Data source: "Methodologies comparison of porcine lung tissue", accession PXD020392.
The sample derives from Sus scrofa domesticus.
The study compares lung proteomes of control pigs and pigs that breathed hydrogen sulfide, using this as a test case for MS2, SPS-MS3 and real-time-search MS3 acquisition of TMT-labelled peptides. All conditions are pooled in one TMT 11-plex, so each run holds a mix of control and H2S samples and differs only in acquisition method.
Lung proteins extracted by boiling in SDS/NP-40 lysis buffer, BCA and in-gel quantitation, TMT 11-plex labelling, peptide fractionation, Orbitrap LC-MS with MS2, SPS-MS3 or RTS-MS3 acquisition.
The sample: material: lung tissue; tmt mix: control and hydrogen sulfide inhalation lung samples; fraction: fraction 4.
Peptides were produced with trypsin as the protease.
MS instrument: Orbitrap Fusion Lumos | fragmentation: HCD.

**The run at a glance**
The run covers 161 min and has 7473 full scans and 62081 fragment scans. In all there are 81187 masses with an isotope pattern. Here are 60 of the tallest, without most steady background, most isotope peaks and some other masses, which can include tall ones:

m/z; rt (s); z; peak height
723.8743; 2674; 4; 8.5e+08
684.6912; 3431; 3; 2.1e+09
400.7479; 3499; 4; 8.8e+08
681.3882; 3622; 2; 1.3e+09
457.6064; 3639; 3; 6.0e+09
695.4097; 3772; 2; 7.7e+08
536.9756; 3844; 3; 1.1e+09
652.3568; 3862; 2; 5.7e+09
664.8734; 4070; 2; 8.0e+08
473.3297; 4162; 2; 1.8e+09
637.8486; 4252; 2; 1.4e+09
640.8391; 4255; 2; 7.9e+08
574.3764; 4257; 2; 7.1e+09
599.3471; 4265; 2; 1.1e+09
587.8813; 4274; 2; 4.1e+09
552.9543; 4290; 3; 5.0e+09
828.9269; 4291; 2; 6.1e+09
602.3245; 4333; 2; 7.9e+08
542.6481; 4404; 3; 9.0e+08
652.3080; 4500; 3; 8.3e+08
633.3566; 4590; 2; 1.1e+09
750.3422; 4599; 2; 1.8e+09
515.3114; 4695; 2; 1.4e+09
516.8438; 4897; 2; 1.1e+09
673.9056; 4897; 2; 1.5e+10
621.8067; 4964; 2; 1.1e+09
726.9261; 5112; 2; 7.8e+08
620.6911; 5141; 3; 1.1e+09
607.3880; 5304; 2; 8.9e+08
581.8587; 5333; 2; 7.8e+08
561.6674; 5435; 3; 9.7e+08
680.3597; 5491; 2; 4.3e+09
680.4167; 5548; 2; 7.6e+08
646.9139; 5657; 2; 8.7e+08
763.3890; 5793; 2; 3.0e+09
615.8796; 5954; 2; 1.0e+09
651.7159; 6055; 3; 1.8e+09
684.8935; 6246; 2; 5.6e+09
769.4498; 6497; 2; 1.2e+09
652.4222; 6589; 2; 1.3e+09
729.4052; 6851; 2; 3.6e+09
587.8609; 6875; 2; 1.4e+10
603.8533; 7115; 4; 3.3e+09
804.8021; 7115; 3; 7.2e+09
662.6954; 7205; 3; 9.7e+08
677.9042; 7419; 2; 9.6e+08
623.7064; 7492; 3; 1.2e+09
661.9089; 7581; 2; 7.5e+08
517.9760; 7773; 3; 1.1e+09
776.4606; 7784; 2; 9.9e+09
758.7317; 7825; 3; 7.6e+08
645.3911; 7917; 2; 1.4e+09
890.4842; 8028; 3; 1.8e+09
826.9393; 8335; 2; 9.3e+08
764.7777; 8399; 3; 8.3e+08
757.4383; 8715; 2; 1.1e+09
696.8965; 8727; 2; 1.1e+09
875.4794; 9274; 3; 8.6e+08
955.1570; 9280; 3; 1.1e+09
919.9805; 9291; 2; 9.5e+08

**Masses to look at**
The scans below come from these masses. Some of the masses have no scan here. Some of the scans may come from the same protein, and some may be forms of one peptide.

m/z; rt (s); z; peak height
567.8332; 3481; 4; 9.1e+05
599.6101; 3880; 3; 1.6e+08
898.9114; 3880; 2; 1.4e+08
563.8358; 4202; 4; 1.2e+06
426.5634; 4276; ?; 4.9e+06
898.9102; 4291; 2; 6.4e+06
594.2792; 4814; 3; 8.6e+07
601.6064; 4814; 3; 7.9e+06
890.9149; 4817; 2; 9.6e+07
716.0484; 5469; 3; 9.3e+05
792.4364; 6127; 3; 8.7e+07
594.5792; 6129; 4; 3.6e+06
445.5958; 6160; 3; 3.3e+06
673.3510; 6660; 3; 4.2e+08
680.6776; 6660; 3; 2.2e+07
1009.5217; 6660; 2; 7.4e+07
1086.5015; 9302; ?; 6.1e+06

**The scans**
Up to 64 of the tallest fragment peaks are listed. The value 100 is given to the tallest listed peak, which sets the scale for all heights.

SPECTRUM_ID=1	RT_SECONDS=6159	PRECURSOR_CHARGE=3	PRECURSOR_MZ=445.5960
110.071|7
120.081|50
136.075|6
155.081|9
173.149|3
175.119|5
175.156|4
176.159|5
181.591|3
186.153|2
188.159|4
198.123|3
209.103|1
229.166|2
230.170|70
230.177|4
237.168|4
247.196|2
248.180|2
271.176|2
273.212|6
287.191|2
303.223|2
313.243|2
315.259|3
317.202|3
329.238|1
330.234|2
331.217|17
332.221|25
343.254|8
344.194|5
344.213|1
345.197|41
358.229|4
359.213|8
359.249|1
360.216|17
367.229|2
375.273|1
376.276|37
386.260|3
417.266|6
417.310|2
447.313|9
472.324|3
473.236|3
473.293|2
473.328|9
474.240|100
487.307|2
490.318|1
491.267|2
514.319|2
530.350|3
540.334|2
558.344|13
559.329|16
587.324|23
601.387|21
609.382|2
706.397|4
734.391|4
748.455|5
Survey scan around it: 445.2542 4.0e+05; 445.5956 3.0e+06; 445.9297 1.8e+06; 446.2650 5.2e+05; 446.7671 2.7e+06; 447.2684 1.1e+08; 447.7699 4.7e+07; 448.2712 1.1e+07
Call: [TMT6plex]-DEIFAT[Dehydrated]AK[TMT6plex], 0.90
Fragment assignments: 120.081 Imm-F | 155.081 internal AT[Dehydrated] | 230.170 intact tag | 317.202 a1 | 345.197 b1 | 359.249 y1-17 | 376.276 y1 | 447.313 y2 | 474.240 b2 | 530.350 y3 | 559.329 a3 | 587.324 b3 | 601.387 y4 | 706.397 a4 | 734.391 b4 | 748.455 y5

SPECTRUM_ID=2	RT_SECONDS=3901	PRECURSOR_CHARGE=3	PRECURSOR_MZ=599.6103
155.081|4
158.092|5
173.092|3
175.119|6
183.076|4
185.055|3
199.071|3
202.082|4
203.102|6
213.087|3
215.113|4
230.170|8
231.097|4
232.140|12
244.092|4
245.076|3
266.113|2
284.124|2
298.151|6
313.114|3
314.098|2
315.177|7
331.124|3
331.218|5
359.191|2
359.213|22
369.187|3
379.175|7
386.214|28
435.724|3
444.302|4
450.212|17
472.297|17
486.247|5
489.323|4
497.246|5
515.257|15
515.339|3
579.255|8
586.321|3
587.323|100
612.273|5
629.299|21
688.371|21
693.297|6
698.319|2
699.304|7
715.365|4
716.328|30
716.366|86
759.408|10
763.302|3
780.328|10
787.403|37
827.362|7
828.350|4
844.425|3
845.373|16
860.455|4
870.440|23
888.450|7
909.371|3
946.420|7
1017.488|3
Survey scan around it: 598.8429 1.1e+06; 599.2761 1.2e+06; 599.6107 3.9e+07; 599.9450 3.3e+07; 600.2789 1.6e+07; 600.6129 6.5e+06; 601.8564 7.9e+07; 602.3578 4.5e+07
Call: [TMT6plex]-ELDEATESNEAM[Oxidation]GR, 0.99
Fragment assignments: 155.081 internal AT-18 | 158.092 y1-17 | 173.092 internal AT | 175.119 y1 | 202.082 internal SN | 203.102 internal TE-28 | 213.087 internal TE-18 | 215.113 y2-17 | 230.170 intact tag | 231.097 internal TE | 232.140 y2 | 244.092 internal NE | 245.076 internal DE | 313.114 internal ESN-18 | 315.177 y3-64 | 331.124 internal ESN | 331.218 a1 | 359.213 b1 | 379.175 y3 | 386.214 y4-64 | 444.302 a2 | 450.212 y4 | 472.297 b2 | 515.257 y5-64 | 579.255 y5 | 587.323 b3 | 629.299 y6-64 | 688.371 a4 | 693.297 y6 | 716.328 y7-64 | 716.366 b4 | 759.408 a5 | 763.302 y7-17 | 780.328 y7 | 787.403 b5 | 845.373 y8-64 | 860.455 a6 | 870.440 b6-18 | 888.450 b6 | 909.371 y8 | 946.420 y9-64 | 1017.488 b7

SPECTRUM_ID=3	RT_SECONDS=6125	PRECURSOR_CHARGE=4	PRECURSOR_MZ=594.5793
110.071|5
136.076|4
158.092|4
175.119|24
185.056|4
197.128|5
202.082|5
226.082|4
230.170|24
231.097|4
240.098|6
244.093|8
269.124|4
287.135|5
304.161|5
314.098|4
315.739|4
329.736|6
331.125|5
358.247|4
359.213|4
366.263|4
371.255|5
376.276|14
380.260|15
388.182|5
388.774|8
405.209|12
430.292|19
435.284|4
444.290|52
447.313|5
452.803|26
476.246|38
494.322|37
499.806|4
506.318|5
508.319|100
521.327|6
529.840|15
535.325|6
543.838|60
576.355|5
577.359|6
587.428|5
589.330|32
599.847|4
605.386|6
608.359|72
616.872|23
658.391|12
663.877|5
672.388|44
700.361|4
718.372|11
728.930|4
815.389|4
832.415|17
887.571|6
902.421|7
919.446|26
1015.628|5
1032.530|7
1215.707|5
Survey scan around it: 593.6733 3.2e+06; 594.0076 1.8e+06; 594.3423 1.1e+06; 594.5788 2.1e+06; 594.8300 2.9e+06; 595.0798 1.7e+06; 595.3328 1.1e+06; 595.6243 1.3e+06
Call: [TMT6plex]-K[TMT6plex]ATQQAEQLSNELATER, 0.99
Fragment assignments: 158.092 y1-17 | 175.119 y1 | 202.082 internal SN | 226.082 internal NE-18 | 230.170 intact tag | 231.097 internal TE | 244.093 internal NE | 287.135 y2-17 | 304.161 y2 | 329.736 b2^2+ | 331.125 internal SNE | 371.255 b3-18^2+ | 380.260 b3^2+ | 388.182 y3-17 | 405.209 y3 | 435.284 b4-18^2+ | 444.290 b4^2+ | 476.246 y4 | 499.806 b5-17^2+ | 508.319 b5^2+ | 535.325 b6-17^2+ | 543.838 b6^2+ | 587.428 b1 | 589.330 y5 | 599.847 b7-17^2+ | 608.359 b7^2+ | 663.877 b8-17^2+ | 672.388 b8^2+ | 700.361 y6-18 | 718.372 y6 | 728.930 b9^2+ | 815.389 y7-17 | 832.415 y7 | 887.571 b4 | 902.421 y8-17 | 919.446 y8 | 1015.628 b5 | 1032.530 y9 | 1215.707 b7

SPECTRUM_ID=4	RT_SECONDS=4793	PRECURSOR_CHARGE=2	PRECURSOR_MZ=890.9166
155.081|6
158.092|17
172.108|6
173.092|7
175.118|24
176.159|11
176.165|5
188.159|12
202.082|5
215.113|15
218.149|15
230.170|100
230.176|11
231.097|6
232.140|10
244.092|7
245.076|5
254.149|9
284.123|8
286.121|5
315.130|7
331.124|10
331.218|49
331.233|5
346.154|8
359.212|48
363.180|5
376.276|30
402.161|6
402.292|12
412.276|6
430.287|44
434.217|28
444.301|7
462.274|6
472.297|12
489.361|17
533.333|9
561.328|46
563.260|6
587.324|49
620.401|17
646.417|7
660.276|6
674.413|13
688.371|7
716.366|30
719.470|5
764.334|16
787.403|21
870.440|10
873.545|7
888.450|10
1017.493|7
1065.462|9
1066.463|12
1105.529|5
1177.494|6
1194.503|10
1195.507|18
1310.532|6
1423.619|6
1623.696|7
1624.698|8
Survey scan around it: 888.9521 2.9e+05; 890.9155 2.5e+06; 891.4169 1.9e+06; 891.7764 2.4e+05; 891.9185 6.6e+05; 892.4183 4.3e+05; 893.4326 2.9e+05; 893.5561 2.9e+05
Against scan 2, this peptide measures about 15.99 Da lighter. Recurring here: scan 2's b2, b3, b4, b5, b6, b7, y1 and y2. Shifted by that mass: that scan's y3 to 363.180, y4 to 434.217, y5 to 563.260, y7 to 764.334.
Call: [TMT6plex]-ELDEATESNEAMGR, 0.99
Fragment assignments: 155.081 internal AT-18 | 158.092 y1-17 | 173.092 internal AT | 175.118 y1 | 202.082 internal SN | 215.113 y2-17 | 230.170 intact tag | 231.097 internal TE | 232.140 y2 | 244.092 internal NE | 245.076 internal DE | 315.130 internal NEA | 331.124 internal ESN | 331.218 a1 | 346.154 y3-17 | 359.212 b1 | 363.180 y3 | 402.161 internal SNEA | 434.217 y4 | 444.301 a2 | 472.297 b2 | 563.260 y5 | 587.324 b3 | 660.276 y6-17 | 688.371 a4 | 716.366 b4 | 764.334 y7 | 787.403 b5 | 870.440 b6-18 | 888.450 b6 | 1017.493 b7 | 1065.462 y10 | 1066.463 y10 13C | 1194.503 y11

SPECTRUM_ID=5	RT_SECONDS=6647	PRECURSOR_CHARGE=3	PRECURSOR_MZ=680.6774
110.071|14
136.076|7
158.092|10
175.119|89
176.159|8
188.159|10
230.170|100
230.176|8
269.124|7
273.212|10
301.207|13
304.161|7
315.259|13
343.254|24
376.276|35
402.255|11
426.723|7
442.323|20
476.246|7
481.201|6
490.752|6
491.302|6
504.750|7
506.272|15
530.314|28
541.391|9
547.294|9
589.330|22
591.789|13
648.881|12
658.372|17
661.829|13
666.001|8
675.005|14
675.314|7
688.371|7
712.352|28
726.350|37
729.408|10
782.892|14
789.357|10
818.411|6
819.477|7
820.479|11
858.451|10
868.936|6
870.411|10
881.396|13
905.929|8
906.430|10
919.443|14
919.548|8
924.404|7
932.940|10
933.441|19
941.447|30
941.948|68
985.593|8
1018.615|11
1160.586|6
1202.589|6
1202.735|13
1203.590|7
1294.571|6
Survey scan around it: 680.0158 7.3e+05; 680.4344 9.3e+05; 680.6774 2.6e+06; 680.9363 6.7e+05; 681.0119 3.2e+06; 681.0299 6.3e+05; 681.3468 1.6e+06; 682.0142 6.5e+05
Relative to scan 3, this peptide measures about 335.28 Da lighter. Shared peaks include that scan's y1, y2, y4, y5 and y8.
Call: [TMT6plex]-ATQQAEQLSNELATER with a sodium ion in place of a proton (+21.982 Da); the site is not settled, 0.90
Fragment assignments: 158.092 y1-17 | 175.119 y1 | 230.170 intact tag | 273.212 a1 | 301.207 b1 | 304.161 y2 | 402.255 b2 | 476.246 y4 | 530.314 b3 | 589.330 y5 | 658.372 b4 | 675.005 precursor-17^3+ | 729.408 b5 | 870.411 y15^2+ | 919.443 y8 | 1160.586 y10

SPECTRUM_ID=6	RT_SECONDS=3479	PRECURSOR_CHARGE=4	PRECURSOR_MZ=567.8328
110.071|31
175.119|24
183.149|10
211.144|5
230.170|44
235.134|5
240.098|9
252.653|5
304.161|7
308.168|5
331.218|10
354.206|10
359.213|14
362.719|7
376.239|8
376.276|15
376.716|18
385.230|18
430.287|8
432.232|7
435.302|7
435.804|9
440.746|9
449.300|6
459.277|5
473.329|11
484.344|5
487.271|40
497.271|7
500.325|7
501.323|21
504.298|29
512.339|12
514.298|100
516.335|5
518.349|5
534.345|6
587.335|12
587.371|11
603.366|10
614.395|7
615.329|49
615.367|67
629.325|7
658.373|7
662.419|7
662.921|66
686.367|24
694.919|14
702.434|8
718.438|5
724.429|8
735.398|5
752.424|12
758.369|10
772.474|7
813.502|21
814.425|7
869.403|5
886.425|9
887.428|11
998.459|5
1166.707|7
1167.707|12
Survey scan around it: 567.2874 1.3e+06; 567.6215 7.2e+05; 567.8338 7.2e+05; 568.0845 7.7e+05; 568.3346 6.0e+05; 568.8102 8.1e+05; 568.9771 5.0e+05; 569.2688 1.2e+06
Call: [TMT6plex]-TVANHQPGK[TMT6plex]PLSGM[Oxidation]K[TMT6plex], 0.98
Fragment assignments: 110.071 Imm-H | 230.170 intact tag | 331.218 b1 | 376.276 y1 | 376.716 b5^2+ | 430.287 b2 | 432.232 b6-17^2+ | 440.746 b6^2+ | 473.329 a3 | 501.323 b3 | 512.339 internal PGK[TMT6plex] | 516.335 y3-64 | 587.371 a4 | 603.366 y4-64 | 615.367 b4 | 662.921 y9-64^2+ | 694.919 y9^2+ | 724.429 a5 | 735.398 b5-17 | 752.424 b5 | 813.502 y6-64
Likely also present: [TMT6plex]-EQQAQQEDPIER, charge 3, m/z 567.29; its peaks: 175.119 y1 | 304.161 y2 | 487.271 b2 | 514.298 y4 | 615.329 b3 | 629.325 y5 | 686.367 b4 | 758.369 y6 | 814.425 b5 | 886.425 y7

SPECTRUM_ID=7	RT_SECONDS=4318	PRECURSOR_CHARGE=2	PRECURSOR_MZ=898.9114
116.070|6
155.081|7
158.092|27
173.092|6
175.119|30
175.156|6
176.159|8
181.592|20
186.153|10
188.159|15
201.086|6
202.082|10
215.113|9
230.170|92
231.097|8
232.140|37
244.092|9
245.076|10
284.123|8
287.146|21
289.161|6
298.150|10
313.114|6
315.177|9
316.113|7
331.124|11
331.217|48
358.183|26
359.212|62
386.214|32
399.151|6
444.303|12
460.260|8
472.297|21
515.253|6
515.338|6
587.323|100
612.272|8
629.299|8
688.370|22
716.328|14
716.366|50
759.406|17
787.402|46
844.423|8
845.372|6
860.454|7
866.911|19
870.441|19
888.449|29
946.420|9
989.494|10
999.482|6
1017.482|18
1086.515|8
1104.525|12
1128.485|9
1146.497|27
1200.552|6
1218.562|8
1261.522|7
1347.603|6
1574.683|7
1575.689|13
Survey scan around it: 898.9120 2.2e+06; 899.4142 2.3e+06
The same neutral mass as scan 2, at another charge, but 7 min later. The peaks in common include that scan's b1, b2, b3, b4, b5, b6, y1 and y2.
Call: [TMT6plex]-ELDEATESNEAM[Oxidation]GR, 0.99
Fragment assignments: 155.081 internal AT-18 | 158.092 y1-17 | 173.092 internal AT | 175.119 y1 | 201.086 internal EA | 202.082 internal SN | 215.113 y2-17 | 230.170 intact tag | 231.097 internal TE | 232.140 y2 | 244.092 internal NE | 245.076 internal DE | 313.114 internal ESN-18 | 315.177 y3-64 | 316.113 internal DEA | 331.124 internal ESN | 331.217 a1 | 359.212 b1 | 386.214 y4-64 | 444.303 a2 | 472.297 b2 | 515.253 y5-64 | 587.323 b3 | 629.299 y6-64 | 688.370 a4 | 716.328 y7-64 | 716.366 b4 | 759.406 a5 | 787.402 b5 | 845.372 y8-64 | 860.454 a6 | 866.911 precursor-64^2+ | 870.441 b6-18 | 888.449 b6 | 946.420 y9-64 | 999.482 b7-18 | 1086.515 b8-18 | 1104.525 b8 | 1146.497 y11-64 | 1200.552 b9-18 | 1218.562 b9 | 1261.522 y12-64 | 1347.603 b10

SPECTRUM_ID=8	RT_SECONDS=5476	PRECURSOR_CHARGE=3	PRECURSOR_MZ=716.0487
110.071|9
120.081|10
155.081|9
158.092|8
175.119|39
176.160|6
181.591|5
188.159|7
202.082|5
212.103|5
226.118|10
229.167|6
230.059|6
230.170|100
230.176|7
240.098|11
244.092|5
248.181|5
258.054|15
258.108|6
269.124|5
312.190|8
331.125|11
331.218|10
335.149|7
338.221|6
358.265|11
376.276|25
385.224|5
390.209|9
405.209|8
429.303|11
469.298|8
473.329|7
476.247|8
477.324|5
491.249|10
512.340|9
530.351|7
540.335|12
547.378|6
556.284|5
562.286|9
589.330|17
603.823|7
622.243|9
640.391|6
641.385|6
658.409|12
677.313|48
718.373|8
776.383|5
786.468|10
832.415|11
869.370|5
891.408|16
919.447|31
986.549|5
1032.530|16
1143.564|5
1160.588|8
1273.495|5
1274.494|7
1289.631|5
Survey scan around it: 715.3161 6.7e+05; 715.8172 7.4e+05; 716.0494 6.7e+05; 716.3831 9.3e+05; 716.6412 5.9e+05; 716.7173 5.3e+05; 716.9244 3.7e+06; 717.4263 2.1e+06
Compared with scan 3, the neutral mass is about 229.16 Da lighter. Shared peaks include that scan's y1, y3, y4, y5, y6, y7, y8 and y9. Shifted by that mass: that scan's b1 to 358.265, b4 to 658.409, b5 to 786.468, b7 to 986.549.
Call: [TMT6plex]-KATQQAEQLSNELATER, 0.90; alternatively K[TMT6plex]ATQQAEQLSNELATER, 0.10
The fragments leave the site open.
Fragment assignments (top candidate): 158.092 y1-17 | 175.119 y1 | 230.170 intact tag | 331.125 internal SNE | 358.265 b1 | 385.224 b5-17^2+ | 405.209 y3 | 429.303 b2 | 476.247 y4 | 512.340 b3-18 | 530.351 b3 | 589.330 y5 | 641.385 b4-17 | 658.409 b4 | 718.373 y6 | 786.468 b5 | 832.415 y7 | 919.447 y8 | 986.549 b7 | 1032.530 y9 | 1143.564 y10-17 | 1160.588 y10 | 1289.631 y11

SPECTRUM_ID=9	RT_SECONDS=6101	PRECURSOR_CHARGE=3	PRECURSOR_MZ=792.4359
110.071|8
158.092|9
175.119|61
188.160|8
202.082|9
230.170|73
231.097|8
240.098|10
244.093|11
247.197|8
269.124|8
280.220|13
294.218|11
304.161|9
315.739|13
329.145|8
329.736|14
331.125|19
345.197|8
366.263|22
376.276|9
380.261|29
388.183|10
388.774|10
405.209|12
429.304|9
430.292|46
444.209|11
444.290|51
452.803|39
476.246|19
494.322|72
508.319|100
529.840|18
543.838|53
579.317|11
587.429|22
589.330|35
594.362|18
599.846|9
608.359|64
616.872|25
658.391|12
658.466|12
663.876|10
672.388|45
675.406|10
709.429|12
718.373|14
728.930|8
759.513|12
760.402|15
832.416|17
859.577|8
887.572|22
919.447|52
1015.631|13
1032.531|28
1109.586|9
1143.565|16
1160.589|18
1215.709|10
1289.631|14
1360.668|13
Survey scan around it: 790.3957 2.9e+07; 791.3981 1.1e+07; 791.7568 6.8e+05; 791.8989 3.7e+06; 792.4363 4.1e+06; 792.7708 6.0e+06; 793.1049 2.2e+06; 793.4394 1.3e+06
Same neutral mass as scan 3, in a different charge state and at about the same time. Shared peaks include scan 3's y2, y3, y4, y5, y6, y7, y8 and y9.
Call: [TMT6plex]-K[TMT6plex]ATQQAEQLSNELATER, 0.99
Fragment assignments: 158.092 y1-17 | 175.119 y1 | 202.082 internal SN | 230.170 intact tag | 231.097 internal TE | 244.093 internal NE | 294.218 b1^2+ | 304.161 y2 | 329.145 internal QAE | 329.736 b2^2+ | 331.125 internal SNE | 380.261 b3^2+ | 388.183 y3-17 | 405.209 y3 | 444.209 internal LSNE | 444.290 b4^2+ | 476.246 y4 | 508.319 b5^2+ | 543.838 b6^2+ | 587.429 b1 | 589.330 y5 | 599.846 b7-17^2+ | 608.359 b7^2+ | 658.466 b2 | 663.876 b8-17^2+ | 672.388 b8^2+ | 718.373 y6 | 728.930 b9^2+ | 759.513 b3 | 832.416 y7 | 859.577 a4 | 887.572 b4 | 919.447 y8 | 1015.631 b5 | 1032.531 y9 | 1143.565 y10-17 | 1160.589 y10 | 1215.709 b7 | 1289.631 y11 | 1360.668 y12

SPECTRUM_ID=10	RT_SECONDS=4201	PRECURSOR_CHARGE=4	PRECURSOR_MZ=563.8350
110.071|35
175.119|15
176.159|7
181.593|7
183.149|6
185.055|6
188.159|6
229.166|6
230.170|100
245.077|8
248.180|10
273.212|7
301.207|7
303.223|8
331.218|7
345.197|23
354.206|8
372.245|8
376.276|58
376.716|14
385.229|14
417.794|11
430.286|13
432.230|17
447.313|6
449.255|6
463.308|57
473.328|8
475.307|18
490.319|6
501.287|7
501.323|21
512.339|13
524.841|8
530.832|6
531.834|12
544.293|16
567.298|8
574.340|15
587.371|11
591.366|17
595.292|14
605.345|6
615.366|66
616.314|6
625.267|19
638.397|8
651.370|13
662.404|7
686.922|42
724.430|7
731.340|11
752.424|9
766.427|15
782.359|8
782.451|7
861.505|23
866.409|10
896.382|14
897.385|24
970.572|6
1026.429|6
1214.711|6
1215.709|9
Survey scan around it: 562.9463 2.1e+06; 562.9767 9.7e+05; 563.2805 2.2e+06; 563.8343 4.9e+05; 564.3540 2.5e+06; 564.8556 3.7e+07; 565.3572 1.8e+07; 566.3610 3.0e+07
Relative to scan 6, the neutral mass is about 15.99 Da lighter. Recurring here: that scan's b1, b2, b3, b4, b5, b5^2+ and y1. Shifted by that mass, divided by the ion's charge: scan 6's y9^2+ to 686.922.
Call: [TMT6plex]-TVANHQPGK[TMT6plex]PLSGMK[TMT6plex], 0.99
Fragment assignments: 110.071 Imm-H | 230.170 intact tag | 303.223 a1 | 331.218 b1 | 376.276 y1 | 376.716 b5^2+ | 430.286 b2 | 432.230 b6-17^2+ | 473.328 a3 | 501.323 b3 | 512.339 internal PGK[TMT6plex] | 587.371 a4 | 615.366 b4 | 638.397 y8^2+ | 651.370 y4 | 686.922 y9^2+ | 724.430 a5 | 752.424 b5 | 861.505 y6

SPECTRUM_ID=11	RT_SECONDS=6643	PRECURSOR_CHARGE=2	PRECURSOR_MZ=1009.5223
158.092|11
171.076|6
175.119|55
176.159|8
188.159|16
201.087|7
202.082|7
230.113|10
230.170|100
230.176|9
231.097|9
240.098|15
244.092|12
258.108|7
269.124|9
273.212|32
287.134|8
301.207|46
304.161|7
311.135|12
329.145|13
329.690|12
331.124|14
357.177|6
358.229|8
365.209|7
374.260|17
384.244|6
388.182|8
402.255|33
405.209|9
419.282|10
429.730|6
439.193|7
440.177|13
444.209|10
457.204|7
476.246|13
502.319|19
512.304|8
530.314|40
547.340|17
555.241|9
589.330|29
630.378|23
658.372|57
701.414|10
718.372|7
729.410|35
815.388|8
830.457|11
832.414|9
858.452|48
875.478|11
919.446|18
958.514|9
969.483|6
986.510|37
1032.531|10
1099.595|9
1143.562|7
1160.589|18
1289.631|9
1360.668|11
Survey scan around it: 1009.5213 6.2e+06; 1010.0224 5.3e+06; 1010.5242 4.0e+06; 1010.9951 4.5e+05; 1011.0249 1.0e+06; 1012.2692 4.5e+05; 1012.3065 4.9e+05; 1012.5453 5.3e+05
Relative to scan 5, the neutral mass is about 21.98 Da lighter. Recurring here: scan 5's b4, b5, y1, y2, y4, y5, y8 and y10.
Call: [TMT6plex]-ATQQAEQLSNELATER, 0.99
Fragment assignments: 158.092 y1-17 | 175.119 y1 | 201.087 internal AE | 202.082 internal SN | 230.113 internal TQ | 230.170 intact tag | 231.097 internal TE | 240.098 internal EQ-18 | 244.092 internal NE | 258.108 internal EQ | 273.212 a1 | 287.134 y2-17 | 301.207 b1 | 304.161 y2 | 311.135 internal QAE-18 | 329.145 internal QAE | 331.124 internal SNE | 357.177 internal NEL | 374.260 a2 | 384.244 b2-18 | 388.182 y3-17 | 402.255 b2 | 405.209 y3 | 444.209 internal LSNE | 457.204 internal QQAE | 476.246 y4 | 502.319 a3 | 512.304 b3-18 | 530.314 b3 | 589.330 y5 | 630.378 a4 | 658.372 b4 | 701.414 a5 | 718.372 y6 | 729.410 b5 | 815.388 y7-17 | 830.457 a6 | 832.414 y7 | 858.452 b6 | 919.446 y8 | 958.514 a7 | 969.483 b7-17 | 986.510 b7 | 1032.531 y9 | 1099.595 b8 | 1143.562 y10-17 | 1160.589 y10 | 1289.631 y11 | 1360.668 y12

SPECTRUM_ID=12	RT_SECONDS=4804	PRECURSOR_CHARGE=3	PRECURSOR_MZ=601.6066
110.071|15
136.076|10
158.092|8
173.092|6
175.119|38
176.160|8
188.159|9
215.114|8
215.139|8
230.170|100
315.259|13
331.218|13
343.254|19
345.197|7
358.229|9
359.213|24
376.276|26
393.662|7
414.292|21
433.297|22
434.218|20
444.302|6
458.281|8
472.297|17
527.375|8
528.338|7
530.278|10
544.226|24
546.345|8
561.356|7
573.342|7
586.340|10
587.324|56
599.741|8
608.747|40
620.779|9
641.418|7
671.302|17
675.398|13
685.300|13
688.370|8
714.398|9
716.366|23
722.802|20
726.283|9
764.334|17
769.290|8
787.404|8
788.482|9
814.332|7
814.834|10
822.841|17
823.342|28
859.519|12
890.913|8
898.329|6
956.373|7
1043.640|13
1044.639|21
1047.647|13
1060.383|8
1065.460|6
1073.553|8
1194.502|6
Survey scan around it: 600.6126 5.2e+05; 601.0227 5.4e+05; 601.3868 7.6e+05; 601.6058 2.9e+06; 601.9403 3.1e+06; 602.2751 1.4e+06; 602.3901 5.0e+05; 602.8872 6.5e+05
Compared with scan 4, the neutral mass is about 21.98 Da heavier. Recurring here: scan 4's b1, b2, b3, b4, b5, y1, y4 and y7.
Call: [TMT6plex]-ELDEATESNEAMGR with a sodium ion in place of a proton (+21.982 Da) (unlocalised), 0.90
Fragment assignments: 158.092 y1-17 | 175.119 y1 | 215.114 y2-17 | 230.170 intact tag | 331.218 a1 | 359.213 b1 | 434.218 y4 | 444.302 a2 | 472.297 b2 | 544.226 y10^2+ | 587.324 b3 | 599.741 y11-18^2+ | 608.747 y11^2+ | 688.370 a4 | 716.366 b4 | 722.802 y13^2+ | 764.334 y7 | 787.404 b5 | 898.329 y8-17

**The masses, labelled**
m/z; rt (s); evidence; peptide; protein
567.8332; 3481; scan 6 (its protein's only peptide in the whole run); [TMT6plex]-TVANHQPGK[TMT6plex]PLSGM[Oxidation]K[TMT6plex]; COQ3 (rests on one peptide)
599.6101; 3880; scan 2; [TMT6plex]-ELDEATESNEAM[Oxidation]GR; Myosin-11 (A0A480J705)
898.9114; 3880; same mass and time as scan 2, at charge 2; [TMT6plex]-ELDEATESNEAM[Oxidation]GR; Myosin-11 (A0A480J705)
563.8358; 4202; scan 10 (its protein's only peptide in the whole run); [TMT6plex]-TVANHQPGK[TMT6plex]PLSGMK[TMT6plex]; COQ3 (rests on one peptide)
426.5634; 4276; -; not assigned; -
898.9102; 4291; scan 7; [TMT6plex]-ELDEATESNEAM[Oxidation]GR; Myosin-11 (A0A480J705)
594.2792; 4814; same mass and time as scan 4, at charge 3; [TMT6plex]-ELDEATESNEAMGR; Myosin-11 (A0A480J705)
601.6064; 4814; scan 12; [TMT6plex]-ELDEATESNEAMGR with a sodium ion in place of a proton (+21.982 Da) (unlocalised); Myosin-11 (A0A480J705)
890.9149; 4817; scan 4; [TMT6plex]-ELDEATESNEAMGR; Myosin-11 (A0A480J705)
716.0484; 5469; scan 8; [TMT6plex]-KATQQAEQLSNELATER (site uncertain); Myosin-11 (A0A480J705)
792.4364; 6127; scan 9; [TMT6plex]-K[TMT6plex]ATQQAEQLSNELATER; Myosin-11 (A0A480J705)
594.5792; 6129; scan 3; [TMT6plex]-K[TMT6plex]ATQQAEQLSNELATER; Myosin-11 (A0A480J705)
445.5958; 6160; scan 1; [TMT6plex]-DEIFAT[Dehydrated]AK[TMT6plex]; Myosin-11 (A0A480J705)
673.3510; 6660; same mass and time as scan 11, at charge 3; [TMT6plex]-ATQQAEQLSNELATER; Myosin-11 (A0A480J705)
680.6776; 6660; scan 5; [TMT6plex]-ATQQAEQLSNELATER, carrying a sodium ion in place of a proton (+21.982 Da) at an undetermined site; Myosin-11 (A0A480J705)
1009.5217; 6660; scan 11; [TMT6plex]-ATQQAEQLSNELATER; Myosin-11 (A0A480J705)
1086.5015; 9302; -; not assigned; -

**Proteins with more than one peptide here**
- Scans 1, 2, 3, 4, 5, 7, 8, 9, 11 and 12: 4 peptides of Myosin-11 (A0A480J705). These scans cover residues 1662-1669, 1754-1770 and 1899-1912 of its 1965 residues.